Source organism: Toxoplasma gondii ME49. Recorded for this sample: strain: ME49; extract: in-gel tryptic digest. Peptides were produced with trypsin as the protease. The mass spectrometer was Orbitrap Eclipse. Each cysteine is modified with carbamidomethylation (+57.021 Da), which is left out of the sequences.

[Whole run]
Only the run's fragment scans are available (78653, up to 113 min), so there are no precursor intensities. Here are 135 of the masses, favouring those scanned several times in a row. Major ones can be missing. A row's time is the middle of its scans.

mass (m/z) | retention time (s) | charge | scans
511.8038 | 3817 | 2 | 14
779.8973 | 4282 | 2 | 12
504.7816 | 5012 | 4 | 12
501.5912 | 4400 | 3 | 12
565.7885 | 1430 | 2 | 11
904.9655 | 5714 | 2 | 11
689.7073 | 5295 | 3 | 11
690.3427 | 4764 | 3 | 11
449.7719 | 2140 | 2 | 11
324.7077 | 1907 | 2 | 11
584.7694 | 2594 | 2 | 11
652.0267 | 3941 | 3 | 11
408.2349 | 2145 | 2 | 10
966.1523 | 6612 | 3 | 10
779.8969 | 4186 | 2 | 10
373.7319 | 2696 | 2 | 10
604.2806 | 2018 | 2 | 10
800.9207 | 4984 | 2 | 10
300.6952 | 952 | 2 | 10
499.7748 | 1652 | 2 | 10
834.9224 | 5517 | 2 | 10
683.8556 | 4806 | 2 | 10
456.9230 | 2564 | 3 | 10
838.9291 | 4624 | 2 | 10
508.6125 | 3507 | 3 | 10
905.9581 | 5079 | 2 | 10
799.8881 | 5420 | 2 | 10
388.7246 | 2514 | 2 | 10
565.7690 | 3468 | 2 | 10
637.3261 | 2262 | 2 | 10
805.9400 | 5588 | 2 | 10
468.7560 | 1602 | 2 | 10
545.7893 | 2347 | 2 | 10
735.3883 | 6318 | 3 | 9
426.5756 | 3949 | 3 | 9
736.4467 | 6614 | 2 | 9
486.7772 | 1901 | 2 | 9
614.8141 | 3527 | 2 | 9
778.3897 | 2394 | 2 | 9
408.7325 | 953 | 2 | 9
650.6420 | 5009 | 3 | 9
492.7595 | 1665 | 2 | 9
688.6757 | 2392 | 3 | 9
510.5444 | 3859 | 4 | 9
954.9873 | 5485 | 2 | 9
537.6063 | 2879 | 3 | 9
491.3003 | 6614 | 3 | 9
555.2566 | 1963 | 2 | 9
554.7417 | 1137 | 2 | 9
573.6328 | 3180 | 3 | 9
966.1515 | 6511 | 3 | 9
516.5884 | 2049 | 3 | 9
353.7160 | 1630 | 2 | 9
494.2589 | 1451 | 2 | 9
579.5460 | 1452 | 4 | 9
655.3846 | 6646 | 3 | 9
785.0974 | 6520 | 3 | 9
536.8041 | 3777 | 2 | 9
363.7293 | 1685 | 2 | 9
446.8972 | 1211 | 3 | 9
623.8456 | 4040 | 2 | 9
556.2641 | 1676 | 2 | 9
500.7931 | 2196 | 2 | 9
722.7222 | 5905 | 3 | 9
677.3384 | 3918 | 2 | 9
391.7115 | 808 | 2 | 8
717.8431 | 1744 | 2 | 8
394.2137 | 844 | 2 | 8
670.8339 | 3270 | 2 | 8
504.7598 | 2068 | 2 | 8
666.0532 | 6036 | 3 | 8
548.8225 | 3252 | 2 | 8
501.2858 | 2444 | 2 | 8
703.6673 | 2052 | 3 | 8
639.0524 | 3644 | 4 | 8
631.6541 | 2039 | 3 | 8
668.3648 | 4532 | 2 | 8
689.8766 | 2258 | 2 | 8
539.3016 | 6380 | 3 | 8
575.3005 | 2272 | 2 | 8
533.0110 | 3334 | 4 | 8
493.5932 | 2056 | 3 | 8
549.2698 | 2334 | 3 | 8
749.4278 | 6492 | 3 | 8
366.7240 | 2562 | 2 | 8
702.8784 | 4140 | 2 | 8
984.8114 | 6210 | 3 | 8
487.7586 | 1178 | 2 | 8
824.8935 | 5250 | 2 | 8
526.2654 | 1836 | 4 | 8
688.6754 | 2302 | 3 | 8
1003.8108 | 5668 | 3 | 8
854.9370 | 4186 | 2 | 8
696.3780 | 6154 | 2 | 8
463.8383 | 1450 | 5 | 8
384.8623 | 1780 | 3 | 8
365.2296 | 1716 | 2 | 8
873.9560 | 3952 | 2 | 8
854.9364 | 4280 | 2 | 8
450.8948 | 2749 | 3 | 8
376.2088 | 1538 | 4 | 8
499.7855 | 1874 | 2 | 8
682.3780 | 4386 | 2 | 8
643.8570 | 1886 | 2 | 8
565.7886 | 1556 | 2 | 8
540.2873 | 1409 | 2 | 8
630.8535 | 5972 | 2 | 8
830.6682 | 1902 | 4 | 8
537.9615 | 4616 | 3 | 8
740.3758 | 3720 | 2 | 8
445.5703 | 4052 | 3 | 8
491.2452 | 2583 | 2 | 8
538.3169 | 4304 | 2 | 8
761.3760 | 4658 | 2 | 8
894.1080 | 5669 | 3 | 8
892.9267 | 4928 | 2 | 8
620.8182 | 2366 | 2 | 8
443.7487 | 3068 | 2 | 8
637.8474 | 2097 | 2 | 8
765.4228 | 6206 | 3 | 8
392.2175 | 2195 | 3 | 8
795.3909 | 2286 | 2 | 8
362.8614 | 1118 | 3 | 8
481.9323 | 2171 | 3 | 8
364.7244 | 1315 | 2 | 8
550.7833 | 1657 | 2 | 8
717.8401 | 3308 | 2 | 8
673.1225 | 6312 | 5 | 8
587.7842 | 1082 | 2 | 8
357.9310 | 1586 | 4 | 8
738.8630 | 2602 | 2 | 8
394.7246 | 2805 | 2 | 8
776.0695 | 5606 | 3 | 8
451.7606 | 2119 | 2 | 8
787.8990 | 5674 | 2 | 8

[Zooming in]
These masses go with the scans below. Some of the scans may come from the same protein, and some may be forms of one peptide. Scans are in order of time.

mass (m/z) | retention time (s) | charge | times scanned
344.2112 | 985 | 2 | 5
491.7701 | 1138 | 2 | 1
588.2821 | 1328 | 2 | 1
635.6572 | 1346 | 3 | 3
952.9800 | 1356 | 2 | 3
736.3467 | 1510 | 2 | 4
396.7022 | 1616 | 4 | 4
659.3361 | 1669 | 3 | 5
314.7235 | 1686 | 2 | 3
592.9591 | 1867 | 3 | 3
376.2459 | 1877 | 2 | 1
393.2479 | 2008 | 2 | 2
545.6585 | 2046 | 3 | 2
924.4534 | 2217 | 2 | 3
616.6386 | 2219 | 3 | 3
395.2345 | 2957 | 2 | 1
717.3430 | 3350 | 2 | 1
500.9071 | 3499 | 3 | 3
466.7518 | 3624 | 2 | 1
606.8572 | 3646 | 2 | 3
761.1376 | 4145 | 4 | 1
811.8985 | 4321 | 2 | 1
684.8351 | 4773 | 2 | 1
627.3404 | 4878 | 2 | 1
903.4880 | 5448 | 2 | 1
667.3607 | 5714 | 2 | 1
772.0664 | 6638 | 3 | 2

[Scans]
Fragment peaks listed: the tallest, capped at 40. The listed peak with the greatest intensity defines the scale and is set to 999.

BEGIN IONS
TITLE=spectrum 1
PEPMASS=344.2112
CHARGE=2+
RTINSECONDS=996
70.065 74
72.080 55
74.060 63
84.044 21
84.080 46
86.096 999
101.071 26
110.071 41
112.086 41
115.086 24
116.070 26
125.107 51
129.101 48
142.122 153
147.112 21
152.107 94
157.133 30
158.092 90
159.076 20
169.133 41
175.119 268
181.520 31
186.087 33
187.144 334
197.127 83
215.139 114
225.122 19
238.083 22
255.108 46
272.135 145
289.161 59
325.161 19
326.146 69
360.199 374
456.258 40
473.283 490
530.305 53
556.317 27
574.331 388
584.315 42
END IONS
Suggested sequence: no peptide assigned

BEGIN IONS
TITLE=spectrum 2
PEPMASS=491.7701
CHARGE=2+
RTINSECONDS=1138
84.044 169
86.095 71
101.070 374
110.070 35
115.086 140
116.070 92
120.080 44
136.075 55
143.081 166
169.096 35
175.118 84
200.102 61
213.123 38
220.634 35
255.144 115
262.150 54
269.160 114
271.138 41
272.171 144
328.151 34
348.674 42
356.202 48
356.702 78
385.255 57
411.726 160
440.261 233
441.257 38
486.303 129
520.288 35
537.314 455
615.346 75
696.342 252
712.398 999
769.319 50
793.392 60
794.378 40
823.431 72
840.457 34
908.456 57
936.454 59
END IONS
Suggested sequence: AAQPETLPR
Est. probability: 0.99
Peak assignments: 175.118 is y1 | 272.171 is y2 | 385.255 is y3 | 486.303 is y4 | 615.346 is y5 | 712.398 is y6 | 356.702 is y6^2+ | 840.457 is y7 | 143.081 is b2 | 271.138 is b3 | 255.144 is y2-NH3 | 823.431 is y7-NH3 | 411.726 is y7-H2O^2+ | 115.086 is a2 | 200.102 is AQ internal | 328.151 is PET internal | 84.044 is immonium E-H2O | 86.095 is immonium L/I | 101.070 is immonium Q

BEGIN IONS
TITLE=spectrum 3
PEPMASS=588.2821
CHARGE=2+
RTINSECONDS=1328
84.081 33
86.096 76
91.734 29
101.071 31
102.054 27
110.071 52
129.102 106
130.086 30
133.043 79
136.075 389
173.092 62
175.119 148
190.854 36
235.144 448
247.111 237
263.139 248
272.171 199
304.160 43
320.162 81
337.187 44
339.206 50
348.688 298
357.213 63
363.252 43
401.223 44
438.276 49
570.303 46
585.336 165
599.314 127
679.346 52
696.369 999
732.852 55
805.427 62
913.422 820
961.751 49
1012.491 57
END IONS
Suggested sequence: YVGCPPTEPR
Est. probability: 0.99
Peak assignments: 175.119 is y1 | 272.171 is y2 | 599.314 is y5 | 696.369 is y6 | 348.688 is y6^2+ | 913.422 is y8 | 1012.491 is y9 | 263.139 is b2 | 320.162 is b3 | 679.346 is y6-NH3 | 235.144 is a2 | 102.054 is immonium E | 133.043 is immonium C(cam) | 136.075 is immonium Y

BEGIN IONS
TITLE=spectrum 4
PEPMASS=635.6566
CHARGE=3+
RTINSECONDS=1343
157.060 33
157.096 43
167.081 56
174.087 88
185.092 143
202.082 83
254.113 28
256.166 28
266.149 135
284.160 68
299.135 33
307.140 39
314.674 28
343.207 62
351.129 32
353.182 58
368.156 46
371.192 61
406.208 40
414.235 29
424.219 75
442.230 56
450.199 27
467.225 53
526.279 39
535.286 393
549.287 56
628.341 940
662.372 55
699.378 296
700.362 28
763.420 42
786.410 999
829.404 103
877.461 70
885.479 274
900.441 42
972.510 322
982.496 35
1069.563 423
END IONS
Suggested sequence: KVQAESGEAQNTLTAETK
Est. probability: 0.90
Peak assignments: 549.287 is y5 | 662.372 is y6 | 763.420 is y7 | 877.461 is y8 | 700.362 is b7 | 829.404 is b8 | 900.441 is b9
Further peaks fit a co-eluting peptide: NSPSVSAPSTPAR, 2+, precursor 635.82. Ions: 202.082 is b2 | 299.135 is b3 | 343.207 is y3 | 628.341 is y6 | 699.378 is y7 | 786.410 is y8 | 885.479 is y9 | 972.510 is y10 | 1069.563 is y11

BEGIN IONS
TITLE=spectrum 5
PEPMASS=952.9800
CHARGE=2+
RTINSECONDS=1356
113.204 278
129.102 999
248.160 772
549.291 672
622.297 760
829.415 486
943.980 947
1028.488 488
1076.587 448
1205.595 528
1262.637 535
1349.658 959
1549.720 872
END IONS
Suggested sequence: KVQAESGEAQNTLTAETK
Est. probability: 0.99
Peak assignments: 248.160 is y2 | 549.291 is y5 | 1205.595 is y11 | 1262.637 is y12 | 1349.658 is y13 | 1549.720 is y15 | 829.415 is b8 | 1028.488 is b10 | 622.297 is b12^2+ | 129.102 is y1-H2O | 943.980 is precursor-H2O^2+

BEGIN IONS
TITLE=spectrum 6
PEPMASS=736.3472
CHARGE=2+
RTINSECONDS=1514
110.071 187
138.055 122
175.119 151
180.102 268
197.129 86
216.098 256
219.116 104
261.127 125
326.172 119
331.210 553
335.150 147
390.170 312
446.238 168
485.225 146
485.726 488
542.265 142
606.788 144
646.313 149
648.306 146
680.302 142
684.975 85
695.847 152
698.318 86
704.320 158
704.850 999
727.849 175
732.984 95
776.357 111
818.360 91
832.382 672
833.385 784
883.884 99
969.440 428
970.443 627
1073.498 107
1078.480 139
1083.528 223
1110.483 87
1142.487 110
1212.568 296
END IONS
Suggested sequence: LM(ox)ELHGEAEDVGR
Est. probability: 0.99
Peak assignments: 175.119 is y1 | 331.210 is y3 | 446.238 is y4 | 646.313 is y6 | 832.382 is y8 | 969.440 is y9 | 485.225 is y9^2+ | 261.127 is b2 | 390.170 is b3 | 197.129 is b2-CH4SO | 326.172 is b3-CH4SO | 110.071 is immonium H

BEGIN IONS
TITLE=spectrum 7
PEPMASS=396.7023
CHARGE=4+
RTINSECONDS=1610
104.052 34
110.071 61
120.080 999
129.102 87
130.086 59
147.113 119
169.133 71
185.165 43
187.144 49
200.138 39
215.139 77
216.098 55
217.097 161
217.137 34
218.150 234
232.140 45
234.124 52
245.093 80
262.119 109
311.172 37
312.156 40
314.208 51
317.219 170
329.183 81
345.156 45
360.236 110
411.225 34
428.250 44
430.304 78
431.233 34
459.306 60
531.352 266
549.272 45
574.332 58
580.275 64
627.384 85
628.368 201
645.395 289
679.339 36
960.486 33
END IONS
Suggested sequence: LMELHGEAEDVGRK
Est. probability: 0.90
Peak assignments: 147.113 is y1 | 360.236 is y3 | 459.306 is y4 | 574.332 is y5 | 960.486 is y9 | 549.272 is y10^2+ | 129.102 is y1-H2O | 130.086 is y1-NH3 | 217.137 is a2 | 104.052 is immonium M | 110.071 is immonium H

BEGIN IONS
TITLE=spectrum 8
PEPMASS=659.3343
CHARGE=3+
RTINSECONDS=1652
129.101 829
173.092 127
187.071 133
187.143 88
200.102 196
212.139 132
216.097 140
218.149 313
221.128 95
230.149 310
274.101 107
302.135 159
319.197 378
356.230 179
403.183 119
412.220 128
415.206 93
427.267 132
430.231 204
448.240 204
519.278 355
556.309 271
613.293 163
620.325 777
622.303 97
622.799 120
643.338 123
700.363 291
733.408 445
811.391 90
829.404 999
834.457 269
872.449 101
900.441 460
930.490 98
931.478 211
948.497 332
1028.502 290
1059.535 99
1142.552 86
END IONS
Relative to scan 4, this peptide measures about 71.03 Da heavier. Recurring here: that scan's b7, b8 and b9. Moved by the same mass: that scan's y5 to 620.325 (y6 here), y6 to 733.408 (y7 here), y7 to 834.457 (y8 here), y8 to 948.497 (y9 here).
Suggested sequence: KVQAESGEAQNTLTAETKA
Est. probability: 0.99
Peak assignments: 218.149 is y2 | 319.197 is y3 | 448.240 is y4 | 519.278 is y5 | 620.325 is y6 | 733.408 is y7 | 834.457 is y8 | 948.497 is y9 | 356.230 is b3 | 427.267 is b4 | 556.309 is b5 | 643.338 is b6 | 700.363 is b7 | 829.404 is b8 | 415.206 is b8^2+ | 900.441 is b9 | 1028.502 is b10 | 1142.552 is b11 | 622.303 is b12^2+ | 430.231 is y4-H2O | 930.490 is y9-H2O | 931.478 is y9-NH3 | 1059.535 is y10-NH3 | 811.391 is b8-H2O | 613.293 is b12-H2O^2+ | 872.449 is a9 | 173.092 is TA internal | 187.071 is GE internal | 200.102 is QA internal | 212.139 is TK-H2O internal | 216.097 is NT internal | 230.149 is TK internal | 274.101 is ESG internal | 302.135 is TAE internal | 403.183 is TAET internal

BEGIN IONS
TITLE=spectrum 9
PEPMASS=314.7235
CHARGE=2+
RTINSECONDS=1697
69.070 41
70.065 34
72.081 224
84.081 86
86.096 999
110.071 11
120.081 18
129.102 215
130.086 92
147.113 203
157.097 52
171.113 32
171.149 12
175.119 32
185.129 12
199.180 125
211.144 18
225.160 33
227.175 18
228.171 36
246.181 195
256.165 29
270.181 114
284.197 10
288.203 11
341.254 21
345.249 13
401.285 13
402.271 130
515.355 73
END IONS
Suggested sequence: no reliable match

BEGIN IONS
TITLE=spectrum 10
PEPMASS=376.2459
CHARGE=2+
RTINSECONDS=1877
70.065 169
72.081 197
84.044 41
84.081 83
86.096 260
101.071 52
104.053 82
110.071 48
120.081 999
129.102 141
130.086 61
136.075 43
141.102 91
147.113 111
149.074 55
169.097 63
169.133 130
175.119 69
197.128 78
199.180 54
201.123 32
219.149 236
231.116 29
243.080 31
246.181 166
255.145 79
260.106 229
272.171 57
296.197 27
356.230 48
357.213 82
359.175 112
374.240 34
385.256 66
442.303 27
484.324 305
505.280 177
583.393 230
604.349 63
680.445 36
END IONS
Suggested sequence: APVVLPR
Est. probability: 0.99
Peak assignments: 175.119 is y1 | 272.171 is y2 | 385.256 is y3 | 484.324 is y4 | 583.393 is y5 | 680.445 is y6 | 169.097 is b2 | 255.145 is y2-NH3 | 141.102 is a2 | 296.197 is PVV internal | 70.065 is immonium P | 72.081 is immonium V | 86.096 is immonium L/I

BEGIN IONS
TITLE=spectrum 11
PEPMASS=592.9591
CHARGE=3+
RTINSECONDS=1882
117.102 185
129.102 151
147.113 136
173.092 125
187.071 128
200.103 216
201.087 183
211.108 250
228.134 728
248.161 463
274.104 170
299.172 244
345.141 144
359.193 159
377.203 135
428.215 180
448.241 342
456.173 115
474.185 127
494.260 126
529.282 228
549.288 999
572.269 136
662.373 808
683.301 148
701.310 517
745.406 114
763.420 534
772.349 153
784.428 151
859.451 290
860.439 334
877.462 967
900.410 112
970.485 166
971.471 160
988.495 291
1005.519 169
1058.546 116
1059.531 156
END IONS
Compared with scan 5, the neutral mass is about 128.09 Da lighter. Recurring here: scan 5's y2 and y5. Shifted by that mass: scan 5's b8 to 701.310 (b7 here), b10 to 900.410 (b9 here).
Suggested sequence: VQAESGEAQNTLTAETK
Est. probability: 0.99
Peak assignments: 147.113 is y1 | 248.161 is y2 | 377.203 is y3 | 448.241 is y4 | 549.288 is y5 | 662.373 is y6 | 763.420 is y7 | 877.462 is y8 | 1005.519 is y9 | 228.134 is b2 | 299.172 is b3 | 428.215 is b4 | 572.269 is b6 | 701.310 is b7 | 772.349 is b8 | 900.410 is b9 | 129.102 is y1-H2O | 359.193 is y3-H2O | 745.406 is y7-H2O | 859.451 is y8-H2O | 860.439 is y8-NH3 | 988.495 is y9-NH3 | 494.260 is y9-H2O^2+ | 1058.546 is y10-H2O | 1059.531 is y10-NH3 | 211.108 is b2-NH3 | 683.301 is b7-H2O | 173.092 is TA internal | 187.071 is GE internal | 200.103 is QA internal | 201.087 is AE internal | 274.104 is ESG internal | 345.141 is AESG internal

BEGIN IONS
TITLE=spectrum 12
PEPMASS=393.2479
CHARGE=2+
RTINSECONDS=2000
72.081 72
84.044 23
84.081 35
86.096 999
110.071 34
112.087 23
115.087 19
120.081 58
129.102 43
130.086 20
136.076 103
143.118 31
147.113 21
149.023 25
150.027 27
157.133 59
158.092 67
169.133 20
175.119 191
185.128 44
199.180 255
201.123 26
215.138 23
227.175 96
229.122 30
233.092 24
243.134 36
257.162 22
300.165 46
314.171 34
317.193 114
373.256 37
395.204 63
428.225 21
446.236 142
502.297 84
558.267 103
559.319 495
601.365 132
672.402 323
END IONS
Suggested sequence: ILLEAAR
Est. probability: 0.95
Peak assignments: 175.119 is y1 | 317.193 is y3 | 446.236 is y4 | 559.319 is y5 | 672.402 is y6 | 227.175 is b2 | 158.092 is y1-NH3 | 300.165 is y3-NH3 | 428.225 is y4-H2O | 199.180 is a2 | 215.138 is LE-CO internal | 243.134 is LE internal | 314.171 is LEA internal | 84.044 is immonium E-H2O | 86.096 is immonium L/I | 112.087 is immonium R-NH3

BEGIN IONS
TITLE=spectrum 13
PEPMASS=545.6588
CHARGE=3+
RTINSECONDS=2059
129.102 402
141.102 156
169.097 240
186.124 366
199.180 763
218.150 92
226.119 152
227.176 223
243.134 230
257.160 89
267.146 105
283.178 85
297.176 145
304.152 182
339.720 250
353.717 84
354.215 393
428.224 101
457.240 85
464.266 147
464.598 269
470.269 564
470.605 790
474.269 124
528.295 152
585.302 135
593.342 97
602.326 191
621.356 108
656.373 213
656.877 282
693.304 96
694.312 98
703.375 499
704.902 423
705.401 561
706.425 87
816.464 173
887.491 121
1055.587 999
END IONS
Suggested sequence: LLPAGKPAALTQQQAK
Est. probability: 0.99
Peak assignments: 218.150 is y2 | 474.269 is y4 | 602.326 is y5 | 703.375 is y6 | 816.464 is y7 | 887.491 is y8 | 1055.587 is y10 | 528.295 is y10^2+ | 656.373 is y13^2+ | 704.902 is y14^2+ | 470.269 is y14^3+ | 227.176 is b2 | 129.102 is y1-H2O | 457.240 is y4-NH3 | 585.302 is y5-NH3 | 199.180 is a2 | 141.102 is PA-CO internal | 169.097 is PA internal | 186.124 is GK internal | 226.119 is PAG internal | 257.160 is AGK internal | 283.178 is GKP internal | 354.215 is PAGK internal | 470.605 is y14^3+ isotope | 656.877 is y13^2+ isotope | 705.401 is y14^2+ isotope

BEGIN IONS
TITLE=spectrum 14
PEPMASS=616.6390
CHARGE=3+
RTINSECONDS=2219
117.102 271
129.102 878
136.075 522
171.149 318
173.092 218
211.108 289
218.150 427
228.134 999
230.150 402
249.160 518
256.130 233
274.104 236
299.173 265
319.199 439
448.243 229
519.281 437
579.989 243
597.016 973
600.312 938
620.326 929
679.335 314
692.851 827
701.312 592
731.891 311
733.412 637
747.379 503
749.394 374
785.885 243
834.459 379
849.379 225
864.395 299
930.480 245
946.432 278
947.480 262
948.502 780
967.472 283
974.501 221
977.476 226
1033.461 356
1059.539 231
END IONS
Compared with scan 11, the neutral mass is about 71.04 Da heavier. Shared peaks include scan 11's b2, b3 and b7. Shifted by that mass: scan 11's y1 to 218.150 (y2 here), y2 to 319.199 (y3 here), y3 to 448.243 (y4 here), y4 to 519.281 (y5 here), y5 to 620.326 (y6 here).
Suggested sequence: VQAESGEAQNTLTAETKA
Est. probability: 0.99
Peak assignments: 218.150 is y2 | 319.199 is y3 | 448.243 is y4 | 519.281 is y5 | 620.326 is y6 | 733.412 is y7 | 834.459 is y8 | 948.502 is y9 | 228.134 is b2 | 299.173 is b3 | 701.312 is b7 | 1059.539 is y10-NH3 | 211.108 is b2-NH3 | 274.104 is ESG internal

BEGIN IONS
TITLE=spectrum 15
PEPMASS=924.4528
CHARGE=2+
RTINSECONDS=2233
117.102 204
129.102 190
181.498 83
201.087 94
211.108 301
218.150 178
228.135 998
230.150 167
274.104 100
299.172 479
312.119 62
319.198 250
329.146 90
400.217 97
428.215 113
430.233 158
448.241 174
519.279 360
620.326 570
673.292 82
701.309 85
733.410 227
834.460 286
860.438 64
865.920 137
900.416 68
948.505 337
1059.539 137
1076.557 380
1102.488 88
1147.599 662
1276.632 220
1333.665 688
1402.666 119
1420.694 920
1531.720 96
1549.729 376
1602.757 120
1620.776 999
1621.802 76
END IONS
The same neutral mass as scan 14, at another charge and at about the same time. Recurring here: that scan's y2, y3, y4, y5, y6, y7, y8 and y9.
Suggested sequence: VQAESGEAQNTLTAETKA
Est. probability: 0.99
Peak assignments: 218.150 is y2 | 319.198 is y3 | 448.241 is y4 | 519.279 is y5 | 620.326 is y6 | 733.410 is y7 | 834.460 is y8 | 948.505 is y9 | 1076.557 is y10 | 1147.599 is y11 | 1276.632 is y12 | 1333.665 is y13 | 1420.694 is y14 | 1549.729 is y15 | 1620.776 is y16 | 228.135 is b2 | 299.172 is b3 | 428.215 is b4 | 701.309 is b7 | 900.416 is b9 | 430.233 is y4-H2O | 1059.539 is y10-NH3 | 1531.720 is y15-H2O | 1602.757 is y16-H2O | 865.920 is y17-H2O^2+ | 211.108 is b2-NH3 | 400.217 is a4 | 201.087 is AE internal | 230.150 is TK internal | 274.104 is ESG internal | 329.146 is QAE internal

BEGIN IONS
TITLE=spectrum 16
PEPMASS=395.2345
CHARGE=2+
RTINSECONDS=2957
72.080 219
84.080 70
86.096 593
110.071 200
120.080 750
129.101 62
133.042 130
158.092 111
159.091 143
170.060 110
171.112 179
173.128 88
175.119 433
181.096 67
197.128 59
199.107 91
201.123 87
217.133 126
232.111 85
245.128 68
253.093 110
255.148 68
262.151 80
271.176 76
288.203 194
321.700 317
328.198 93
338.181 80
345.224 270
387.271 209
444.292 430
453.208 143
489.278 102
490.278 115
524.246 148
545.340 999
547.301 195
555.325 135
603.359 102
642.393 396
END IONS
Suggested sequence: FPTVGLR
Est. probability: 0.99
Peak assignments: 175.119 is y1 | 288.203 is y2 | 345.224 is y3 | 444.292 is y4 | 545.340 is y5 | 642.393 is y6 | 321.700 is y6^2+ | 245.128 is b2 | 158.092 is y1-NH3 | 271.176 is y2-NH3 | 328.198 is y3-NH3 | 217.133 is a2 | 171.112 is GL internal | 173.128 is TV-CO internal | 181.096 is PT-H2O internal | 199.107 is PT internal | 201.123 is TV internal | 72.080 is immonium V | 86.096 is immonium L/I | 120.080 is immonium F

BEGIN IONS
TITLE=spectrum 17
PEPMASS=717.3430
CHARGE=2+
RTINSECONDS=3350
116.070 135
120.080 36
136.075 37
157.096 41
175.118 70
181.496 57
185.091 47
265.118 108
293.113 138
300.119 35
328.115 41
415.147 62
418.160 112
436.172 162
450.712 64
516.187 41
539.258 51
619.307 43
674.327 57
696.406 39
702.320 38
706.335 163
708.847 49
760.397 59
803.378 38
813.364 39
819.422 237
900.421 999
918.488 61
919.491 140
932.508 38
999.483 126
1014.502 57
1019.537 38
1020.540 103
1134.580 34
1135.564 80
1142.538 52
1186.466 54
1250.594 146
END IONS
Suggested sequence: SPDDTVLSSVEER
Est. probability: 0.99
Peak assignments: 175.118 is y1 | 619.307 is y5 | 706.335 is y6 | 819.422 is y7 | 918.488 is y8 | 1019.537 is y9 | 1134.580 is y10 | 185.091 is b2 | 300.119 is b3 | 415.147 is b4 | 516.187 is b5 | 157.096 is a2 | 328.115 is PDD internal

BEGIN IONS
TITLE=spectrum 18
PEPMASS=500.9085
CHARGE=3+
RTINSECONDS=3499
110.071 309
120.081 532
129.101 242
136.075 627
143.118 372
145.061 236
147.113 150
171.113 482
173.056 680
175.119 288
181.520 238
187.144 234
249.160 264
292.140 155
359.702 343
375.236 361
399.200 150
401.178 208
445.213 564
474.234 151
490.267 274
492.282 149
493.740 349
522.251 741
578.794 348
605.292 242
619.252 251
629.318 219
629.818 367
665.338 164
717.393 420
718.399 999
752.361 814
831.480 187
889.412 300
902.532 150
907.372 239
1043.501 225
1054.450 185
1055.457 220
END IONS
Suggested sequence: DGATLGPHFDDSLR
Est. probability: 0.99
Peak assignments: 175.119 is y1 | 375.236 is y3 | 490.267 is y4 | 605.292 is y5 | 752.361 is y6 | 889.412 is y7 | 445.213 is y7^2+ | 493.740 is y8^2+ | 1043.501 is y9 | 522.251 is y9^2+ | 578.794 is y10^2+ | 629.318 is y11^2+ | 173.056 is b2 | 145.061 is a2 | 143.118 is LG-CO internal | 171.113 is LG internal | 292.140 is GPH internal | 110.071 is immonium H | 120.081 is immonium F

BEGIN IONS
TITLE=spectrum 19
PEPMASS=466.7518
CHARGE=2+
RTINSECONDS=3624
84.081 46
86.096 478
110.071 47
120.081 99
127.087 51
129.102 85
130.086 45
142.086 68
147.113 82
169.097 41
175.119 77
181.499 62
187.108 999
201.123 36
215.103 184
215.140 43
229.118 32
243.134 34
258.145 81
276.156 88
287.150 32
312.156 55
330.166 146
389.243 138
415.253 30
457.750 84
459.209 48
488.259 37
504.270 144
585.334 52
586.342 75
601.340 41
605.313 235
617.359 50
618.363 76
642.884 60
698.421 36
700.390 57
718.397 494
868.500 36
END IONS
Suggested sequence: DVLTDLEK
Est. probability: 0.99
Peak assignments: 147.113 is y1 | 276.156 is y2 | 389.243 is y3 | 504.270 is y4 | 605.313 is y5 | 718.397 is y6 | 215.103 is b2 | 129.102 is y1-H2O | 130.086 is y1-NH3 | 258.145 is y2-H2O | 700.390 is y6-H2O | 187.108 is a2 | 457.750 is precursor-H2O^2+ | 201.123 is DL-CO internal | 215.140 is LT internal | 229.118 is DL internal | 243.134 is LE internal | 312.156 is LTD-H2O internal | 330.166 is LTD internal | 459.209 is TDLE internal | 84.081 is immonium K-NH3 | 86.096 is immonium L/I

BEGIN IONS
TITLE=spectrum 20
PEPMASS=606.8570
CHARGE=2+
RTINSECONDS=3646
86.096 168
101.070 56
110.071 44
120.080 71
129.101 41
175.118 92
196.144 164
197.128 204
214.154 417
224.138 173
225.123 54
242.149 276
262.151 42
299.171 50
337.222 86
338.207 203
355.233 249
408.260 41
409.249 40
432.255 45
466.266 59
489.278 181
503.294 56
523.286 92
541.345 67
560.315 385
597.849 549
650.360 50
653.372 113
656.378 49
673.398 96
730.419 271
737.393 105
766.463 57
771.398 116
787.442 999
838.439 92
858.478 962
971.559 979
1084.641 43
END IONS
Suggested sequence: QILQKLQADR
Est. probability: 0.99
Peak assignments: 175.118 is y1 | 730.419 is y6 | 858.478 is y7 | 971.559 is y8 | 1084.641 is y9 | 242.149 is b2 | 355.233 is b3 | 224.138 is b2-H2O | 225.123 is b2-NH3 | 337.222 is b3-H2O | 338.207 is b3-NH3 | 466.266 is b4-NH3 | 101.070 is a1 | 214.154 is a2 | 597.849 is precursor-H2O^2+ | 86.096 is immonium L/I
Further peaks fit a co-eluting peptide: SRLPGAALSQTSFAVASR, 3+, precursor 607.00. Ions: 262.151 is y2 | 432.255 is y4 | 503.294 is y5 | 650.360 is y6 | 653.372 is b7 | 737.393 is y7 | 838.439 is y8

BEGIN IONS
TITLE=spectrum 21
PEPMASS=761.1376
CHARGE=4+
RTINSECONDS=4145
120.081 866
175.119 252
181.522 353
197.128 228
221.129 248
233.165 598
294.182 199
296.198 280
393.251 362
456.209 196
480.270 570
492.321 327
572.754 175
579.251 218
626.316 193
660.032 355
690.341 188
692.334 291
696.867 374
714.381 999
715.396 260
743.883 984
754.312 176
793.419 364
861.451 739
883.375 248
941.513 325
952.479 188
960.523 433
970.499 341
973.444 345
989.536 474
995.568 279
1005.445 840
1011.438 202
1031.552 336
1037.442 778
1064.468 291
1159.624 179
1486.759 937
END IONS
Suggested sequence: FTTAGAQGSENPPVVVPTEQAVFPHPHAR
Est. probability: 0.90
Peak assignments: 175.119 is y1 | 480.270 is y4 | 714.381 is y6 | 861.451 is y7 | 960.523 is y8 | 1031.552 is y9 | 1159.624 is y10 | 1486.759 is y13 | 743.883 is y13^2+ | 793.419 is y14^2+ | 989.536 is y18^2+ | 660.032 is y18^3+ | 1064.468 is b11 | 221.129 is a2 | 197.128 is PV internal | 294.182 is PPV internal | 296.198 is PVV internal | 393.251 is PPVV internal | 456.209 is PTEQ internal | 492.321 is PPVVV internal | 626.316 is PTEQAV internal | 120.081 is immonium F

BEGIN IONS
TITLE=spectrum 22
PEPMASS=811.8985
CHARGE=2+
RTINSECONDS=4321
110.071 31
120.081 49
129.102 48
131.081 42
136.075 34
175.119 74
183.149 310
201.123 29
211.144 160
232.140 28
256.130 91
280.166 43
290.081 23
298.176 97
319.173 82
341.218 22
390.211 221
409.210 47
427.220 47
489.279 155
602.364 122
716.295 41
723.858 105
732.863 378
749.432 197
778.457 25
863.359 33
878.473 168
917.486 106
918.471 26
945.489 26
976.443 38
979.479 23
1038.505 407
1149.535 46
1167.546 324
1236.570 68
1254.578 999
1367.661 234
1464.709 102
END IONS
Suggested sequence: SAPLSECEFLVASGR
Est. probability: 0.99
Peak assignments: 175.119 is y1 | 232.140 is y2 | 319.173 is y3 | 390.211 is y4 | 489.279 is y5 | 602.364 is y6 | 749.432 is y7 | 878.473 is y8 | 1038.505 is y9 | 1167.546 is y10 | 1254.578 is y11 | 1367.661 is y12 | 1464.709 is y13 | 732.863 is y13^2+ | 256.130 is b3 | 1149.535 is y10-H2O | 1236.570 is y11-H2O | 723.858 is y13-H2O^2+ | 131.081 is a2 | 183.149 is PL-CO internal | 201.123 is LS internal | 211.144 is PL internal | 280.166 is PLS-H2O internal | 290.081 is EC internal | 298.176 is PLS internal | 427.220 is PLSE internal | 716.295 is PLSECE internal | 120.081 is immonium F

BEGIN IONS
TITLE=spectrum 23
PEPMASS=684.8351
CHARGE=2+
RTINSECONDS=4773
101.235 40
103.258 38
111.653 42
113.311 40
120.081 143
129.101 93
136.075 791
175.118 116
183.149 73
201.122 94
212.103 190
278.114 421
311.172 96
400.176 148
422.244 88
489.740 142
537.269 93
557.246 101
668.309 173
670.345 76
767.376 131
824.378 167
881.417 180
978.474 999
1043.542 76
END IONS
Suggested sequence: GGYLPNVMDFQK
Est. probability: 0.99
Peak assignments: 422.244 is y3 | 537.269 is y4 | 668.309 is y5 | 767.376 is y6 | 881.417 is y7 | 978.474 is y8 | 489.740 is y8^2+ | 278.114 is b3 | 129.101 is y1-H2O | 212.103 is PN internal | 311.172 is PNV internal | 120.081 is immonium F | 136.075 is immonium Y

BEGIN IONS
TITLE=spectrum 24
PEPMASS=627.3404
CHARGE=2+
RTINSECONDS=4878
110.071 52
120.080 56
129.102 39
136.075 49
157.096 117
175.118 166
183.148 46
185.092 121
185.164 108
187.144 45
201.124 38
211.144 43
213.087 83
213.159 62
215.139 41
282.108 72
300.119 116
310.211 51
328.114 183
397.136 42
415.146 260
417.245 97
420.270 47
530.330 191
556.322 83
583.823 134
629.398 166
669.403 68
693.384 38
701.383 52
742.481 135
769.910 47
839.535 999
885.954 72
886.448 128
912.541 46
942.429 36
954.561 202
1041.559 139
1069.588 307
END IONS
Suggested sequence: SPDDPLVILER
Est. probability: 0.99
Peak assignments: 175.118 is y1 | 417.245 is y3 | 530.330 is y4 | 629.398 is y5 | 742.481 is y6 | 839.535 is y7 | 420.270 is y7^2+ | 954.561 is y8 | 1069.588 is y9 | 583.823 is y10^2+ | 185.092 is b2 | 300.119 is b3 | 415.146 is b4 | 282.108 is b3-H2O | 397.136 is b4-H2O | 157.096 is a2 | 183.148 is PL-CO internal | 185.164 is LV-CO internal | 211.144 is PL internal | 213.087 is PD internal | 213.159 is LV internal | 310.211 is PLV internal | 328.114 is PDD internal

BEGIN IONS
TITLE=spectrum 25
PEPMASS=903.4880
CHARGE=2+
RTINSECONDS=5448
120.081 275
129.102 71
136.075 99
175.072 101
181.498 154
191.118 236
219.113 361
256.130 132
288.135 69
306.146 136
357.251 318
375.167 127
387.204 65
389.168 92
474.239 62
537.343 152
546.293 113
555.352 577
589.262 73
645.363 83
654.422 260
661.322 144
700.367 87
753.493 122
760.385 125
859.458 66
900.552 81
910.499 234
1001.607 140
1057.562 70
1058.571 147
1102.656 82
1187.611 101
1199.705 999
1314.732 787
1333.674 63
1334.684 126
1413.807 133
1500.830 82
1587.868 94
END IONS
Suggested sequence: FASSVDPTTFVVPTPLK
Est. probability: 0.99
Peak assignments: 357.251 is y3 | 555.352 is y5 | 654.422 is y6 | 753.493 is y7 | 900.552 is y8 | 1001.607 is y9 | 1102.656 is y10 | 1199.705 is y11 | 1314.732 is y12 | 1413.807 is y13 | 1500.830 is y14 | 1587.868 is y15 | 219.113 is b2 | 306.146 is b3 | 129.102 is y1-H2O | 537.343 is y5-H2O | 288.135 is b3-H2O | 375.167 is b4-H2O | 474.239 is b5-H2O | 589.262 is b6-H2O | 191.118 is a2 | 175.072 is SS internal | 389.168 is SSVD internal | 546.293 is PTTFV internal | 645.363 is PTTFVV internal | 120.081 is immonium F

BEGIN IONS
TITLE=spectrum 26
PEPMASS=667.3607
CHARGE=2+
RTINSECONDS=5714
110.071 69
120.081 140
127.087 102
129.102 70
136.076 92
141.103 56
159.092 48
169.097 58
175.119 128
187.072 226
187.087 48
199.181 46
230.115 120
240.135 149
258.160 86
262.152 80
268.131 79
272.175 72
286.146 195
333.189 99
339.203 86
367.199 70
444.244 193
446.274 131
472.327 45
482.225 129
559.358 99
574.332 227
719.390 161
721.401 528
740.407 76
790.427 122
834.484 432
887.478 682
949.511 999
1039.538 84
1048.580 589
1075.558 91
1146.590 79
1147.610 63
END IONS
Suggested sequence: EGVVDLFQLASR
Est. probability: 0.99
Peak assignments: 175.119 is y1 | 262.152 is y2 | 333.189 is y3 | 446.274 is y4 | 574.332 is y5 | 721.401 is y6 | 834.484 is y7 | 949.511 is y8 | 1048.580 is y9 | 187.072 is b2 | 268.131 is b3-H2O | 367.199 is b4-H2O | 482.225 is b5-H2O | 120.081 is immonium F
Further peaks fit a co-eluting peptide: VWIGLNGLASTPACSAIIR, 3+, precursor 667.03. Ions: 472.327 is y4 | 559.358 is y5 | 719.390 is y6 | 740.407 is b7 | 790.427 is y7 | 887.478 is y8 | 1075.558 is y10 | 1146.590 is y11

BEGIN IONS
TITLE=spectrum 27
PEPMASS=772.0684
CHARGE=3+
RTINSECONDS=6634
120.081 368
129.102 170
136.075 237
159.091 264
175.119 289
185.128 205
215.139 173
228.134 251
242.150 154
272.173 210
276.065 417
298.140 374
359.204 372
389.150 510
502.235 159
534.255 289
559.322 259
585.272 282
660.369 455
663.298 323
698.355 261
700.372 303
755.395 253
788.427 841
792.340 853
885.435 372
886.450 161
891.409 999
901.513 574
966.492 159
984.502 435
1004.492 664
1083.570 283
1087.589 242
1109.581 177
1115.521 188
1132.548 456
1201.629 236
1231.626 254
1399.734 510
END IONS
Suggested sequence: ALLTQDGGEVVVQLVEETEER
Est. probability: 0.99
Peak assignments: 175.119 is y1 | 534.255 is y4 | 663.298 is y5 | 792.340 is y6 | 891.409 is y7 | 1004.492 is y8 | 1132.548 is y9 | 1231.626 is y10 | 185.128 is b2 | 885.435 is b9 | 984.502 is b10 | 1083.570 is b11 | 1115.521 is y9-NH3 | 966.492 is b10-H2O | 215.139 is LT internal | 228.134 is VQ internal | 242.150 is QL internal
Further peaks fit a co-eluting peptide: DCLLTIAQPTNWLQTSISPR, 3+, precursor 772.07. Ions: 272.173 is y2 | 276.065 is b2 | 359.204 is y3 | 389.150 is b3 | 502.235 is b4 | 559.322 is y5 | 660.369 is y6 | 788.427 is y7 | 901.513 is y8 | 1087.589 is y9 | 1201.629 is y10 | 1399.734 is y12

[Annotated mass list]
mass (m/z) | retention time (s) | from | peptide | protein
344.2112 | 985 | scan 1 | not assigned | -
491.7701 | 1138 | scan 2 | AAQPETLPR | Uncharacterized protein (S8G5Q1)
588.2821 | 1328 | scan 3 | YVGCPPTEPR | Uncharacterized protein (S8G5Q1)
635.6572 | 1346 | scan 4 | KVQAESGEAQNTLTAETK | RPS3A
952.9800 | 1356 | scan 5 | KVQAESGEAQNTLTAETK | RPS3A
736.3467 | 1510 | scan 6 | LM(ox)ELHGEAEDVGR | RPS3A
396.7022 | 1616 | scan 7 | LMELHGEAEDVGRK | RPS3A
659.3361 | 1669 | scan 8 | KVQAESGEAQNTLTAETKA | RPS3A
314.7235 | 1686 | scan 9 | not assigned | -
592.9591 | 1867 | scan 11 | VQAESGEAQNTLTAETK | RPS3A
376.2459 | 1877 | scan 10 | APVVLPR | Uncharacterized protein (S8G5Q1)
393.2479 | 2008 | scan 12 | ILLEAAR | S1 RNA binding domain-containing protein (S8G921)
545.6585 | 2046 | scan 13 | LLPAGKPAALTQQQAK | Uncharacterized protein (S8G5Q1)
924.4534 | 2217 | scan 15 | VQAESGEAQNTLTAETKA | RPS3A
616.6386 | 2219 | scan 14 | VQAESGEAQNTLTAETKA | RPS3A
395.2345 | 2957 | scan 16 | FPTVGLR | Uncharacterized protein (S8G5Q1)
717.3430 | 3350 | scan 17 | SPDDTVLSSVEER | Uncharacterized protein (S8G5Q1)
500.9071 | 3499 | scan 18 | DGATLGPHFDDSLR | Uncharacterized protein (S8G5Q1)
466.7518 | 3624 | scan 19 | DVLTDLEK | Uncharacterized protein (S8G5Q1)
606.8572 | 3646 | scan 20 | QILQKLQADR | S1 RNA binding domain-containing protein (S8G921)
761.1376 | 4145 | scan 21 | FTTAGAQGSENPPVVVPTEQAVFPHPHAR | Uncharacterized protein (S8G5Q1)
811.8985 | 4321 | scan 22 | SAPLSECEFLVASGR | Uncharacterized protein (S8G5Q1)
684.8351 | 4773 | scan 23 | GGYLPNVMDFQK | Uncharacterized protein (S8G5Q1)
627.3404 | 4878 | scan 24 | SPDDPLVILER | Uncharacterized protein (S8G5Q1)
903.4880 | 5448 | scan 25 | FASSVDPTTFVVPTPLK | Uncharacterized protein (S8G5Q1)
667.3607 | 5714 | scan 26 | EGVVDLFQLASR | Uncharacterized protein (S8G5Q1)
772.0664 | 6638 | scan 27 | ALLTQDGGEVVVQLVEETEER | Uncharacterized protein (S8G5Q1)

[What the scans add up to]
- Scans 2, 3, 10, 13, 16, 17, 18, 19, 21, 22, 23, 24, 25, 26 and 27: 15 peptides of Uncharacterized protein (TGME49_225020, S8G5Q1). These scans cover residues 8-22, 82-90, 122-131, 268-279, 297-309, 333-375, 528-534, 592-602, 748-775, 790-801, 896-911, 917-933 and 968-975 of its 1010 residues.
- Scans 4, 5, 6, 7, 8, 11, 14 and 15: 6 peptides of Small ribosomal subunit protein eS1 (RPS3A, A0A125YZM9). These scans cover residues 228-259 of its 259 residues.
- Scans 12 and 20: 2 peptides of S1 RNA binding domain-containing protein (TGME49_217790, S8G921). These scans cover residues 1634-1643 and 2345-2351 of its 2395 residues.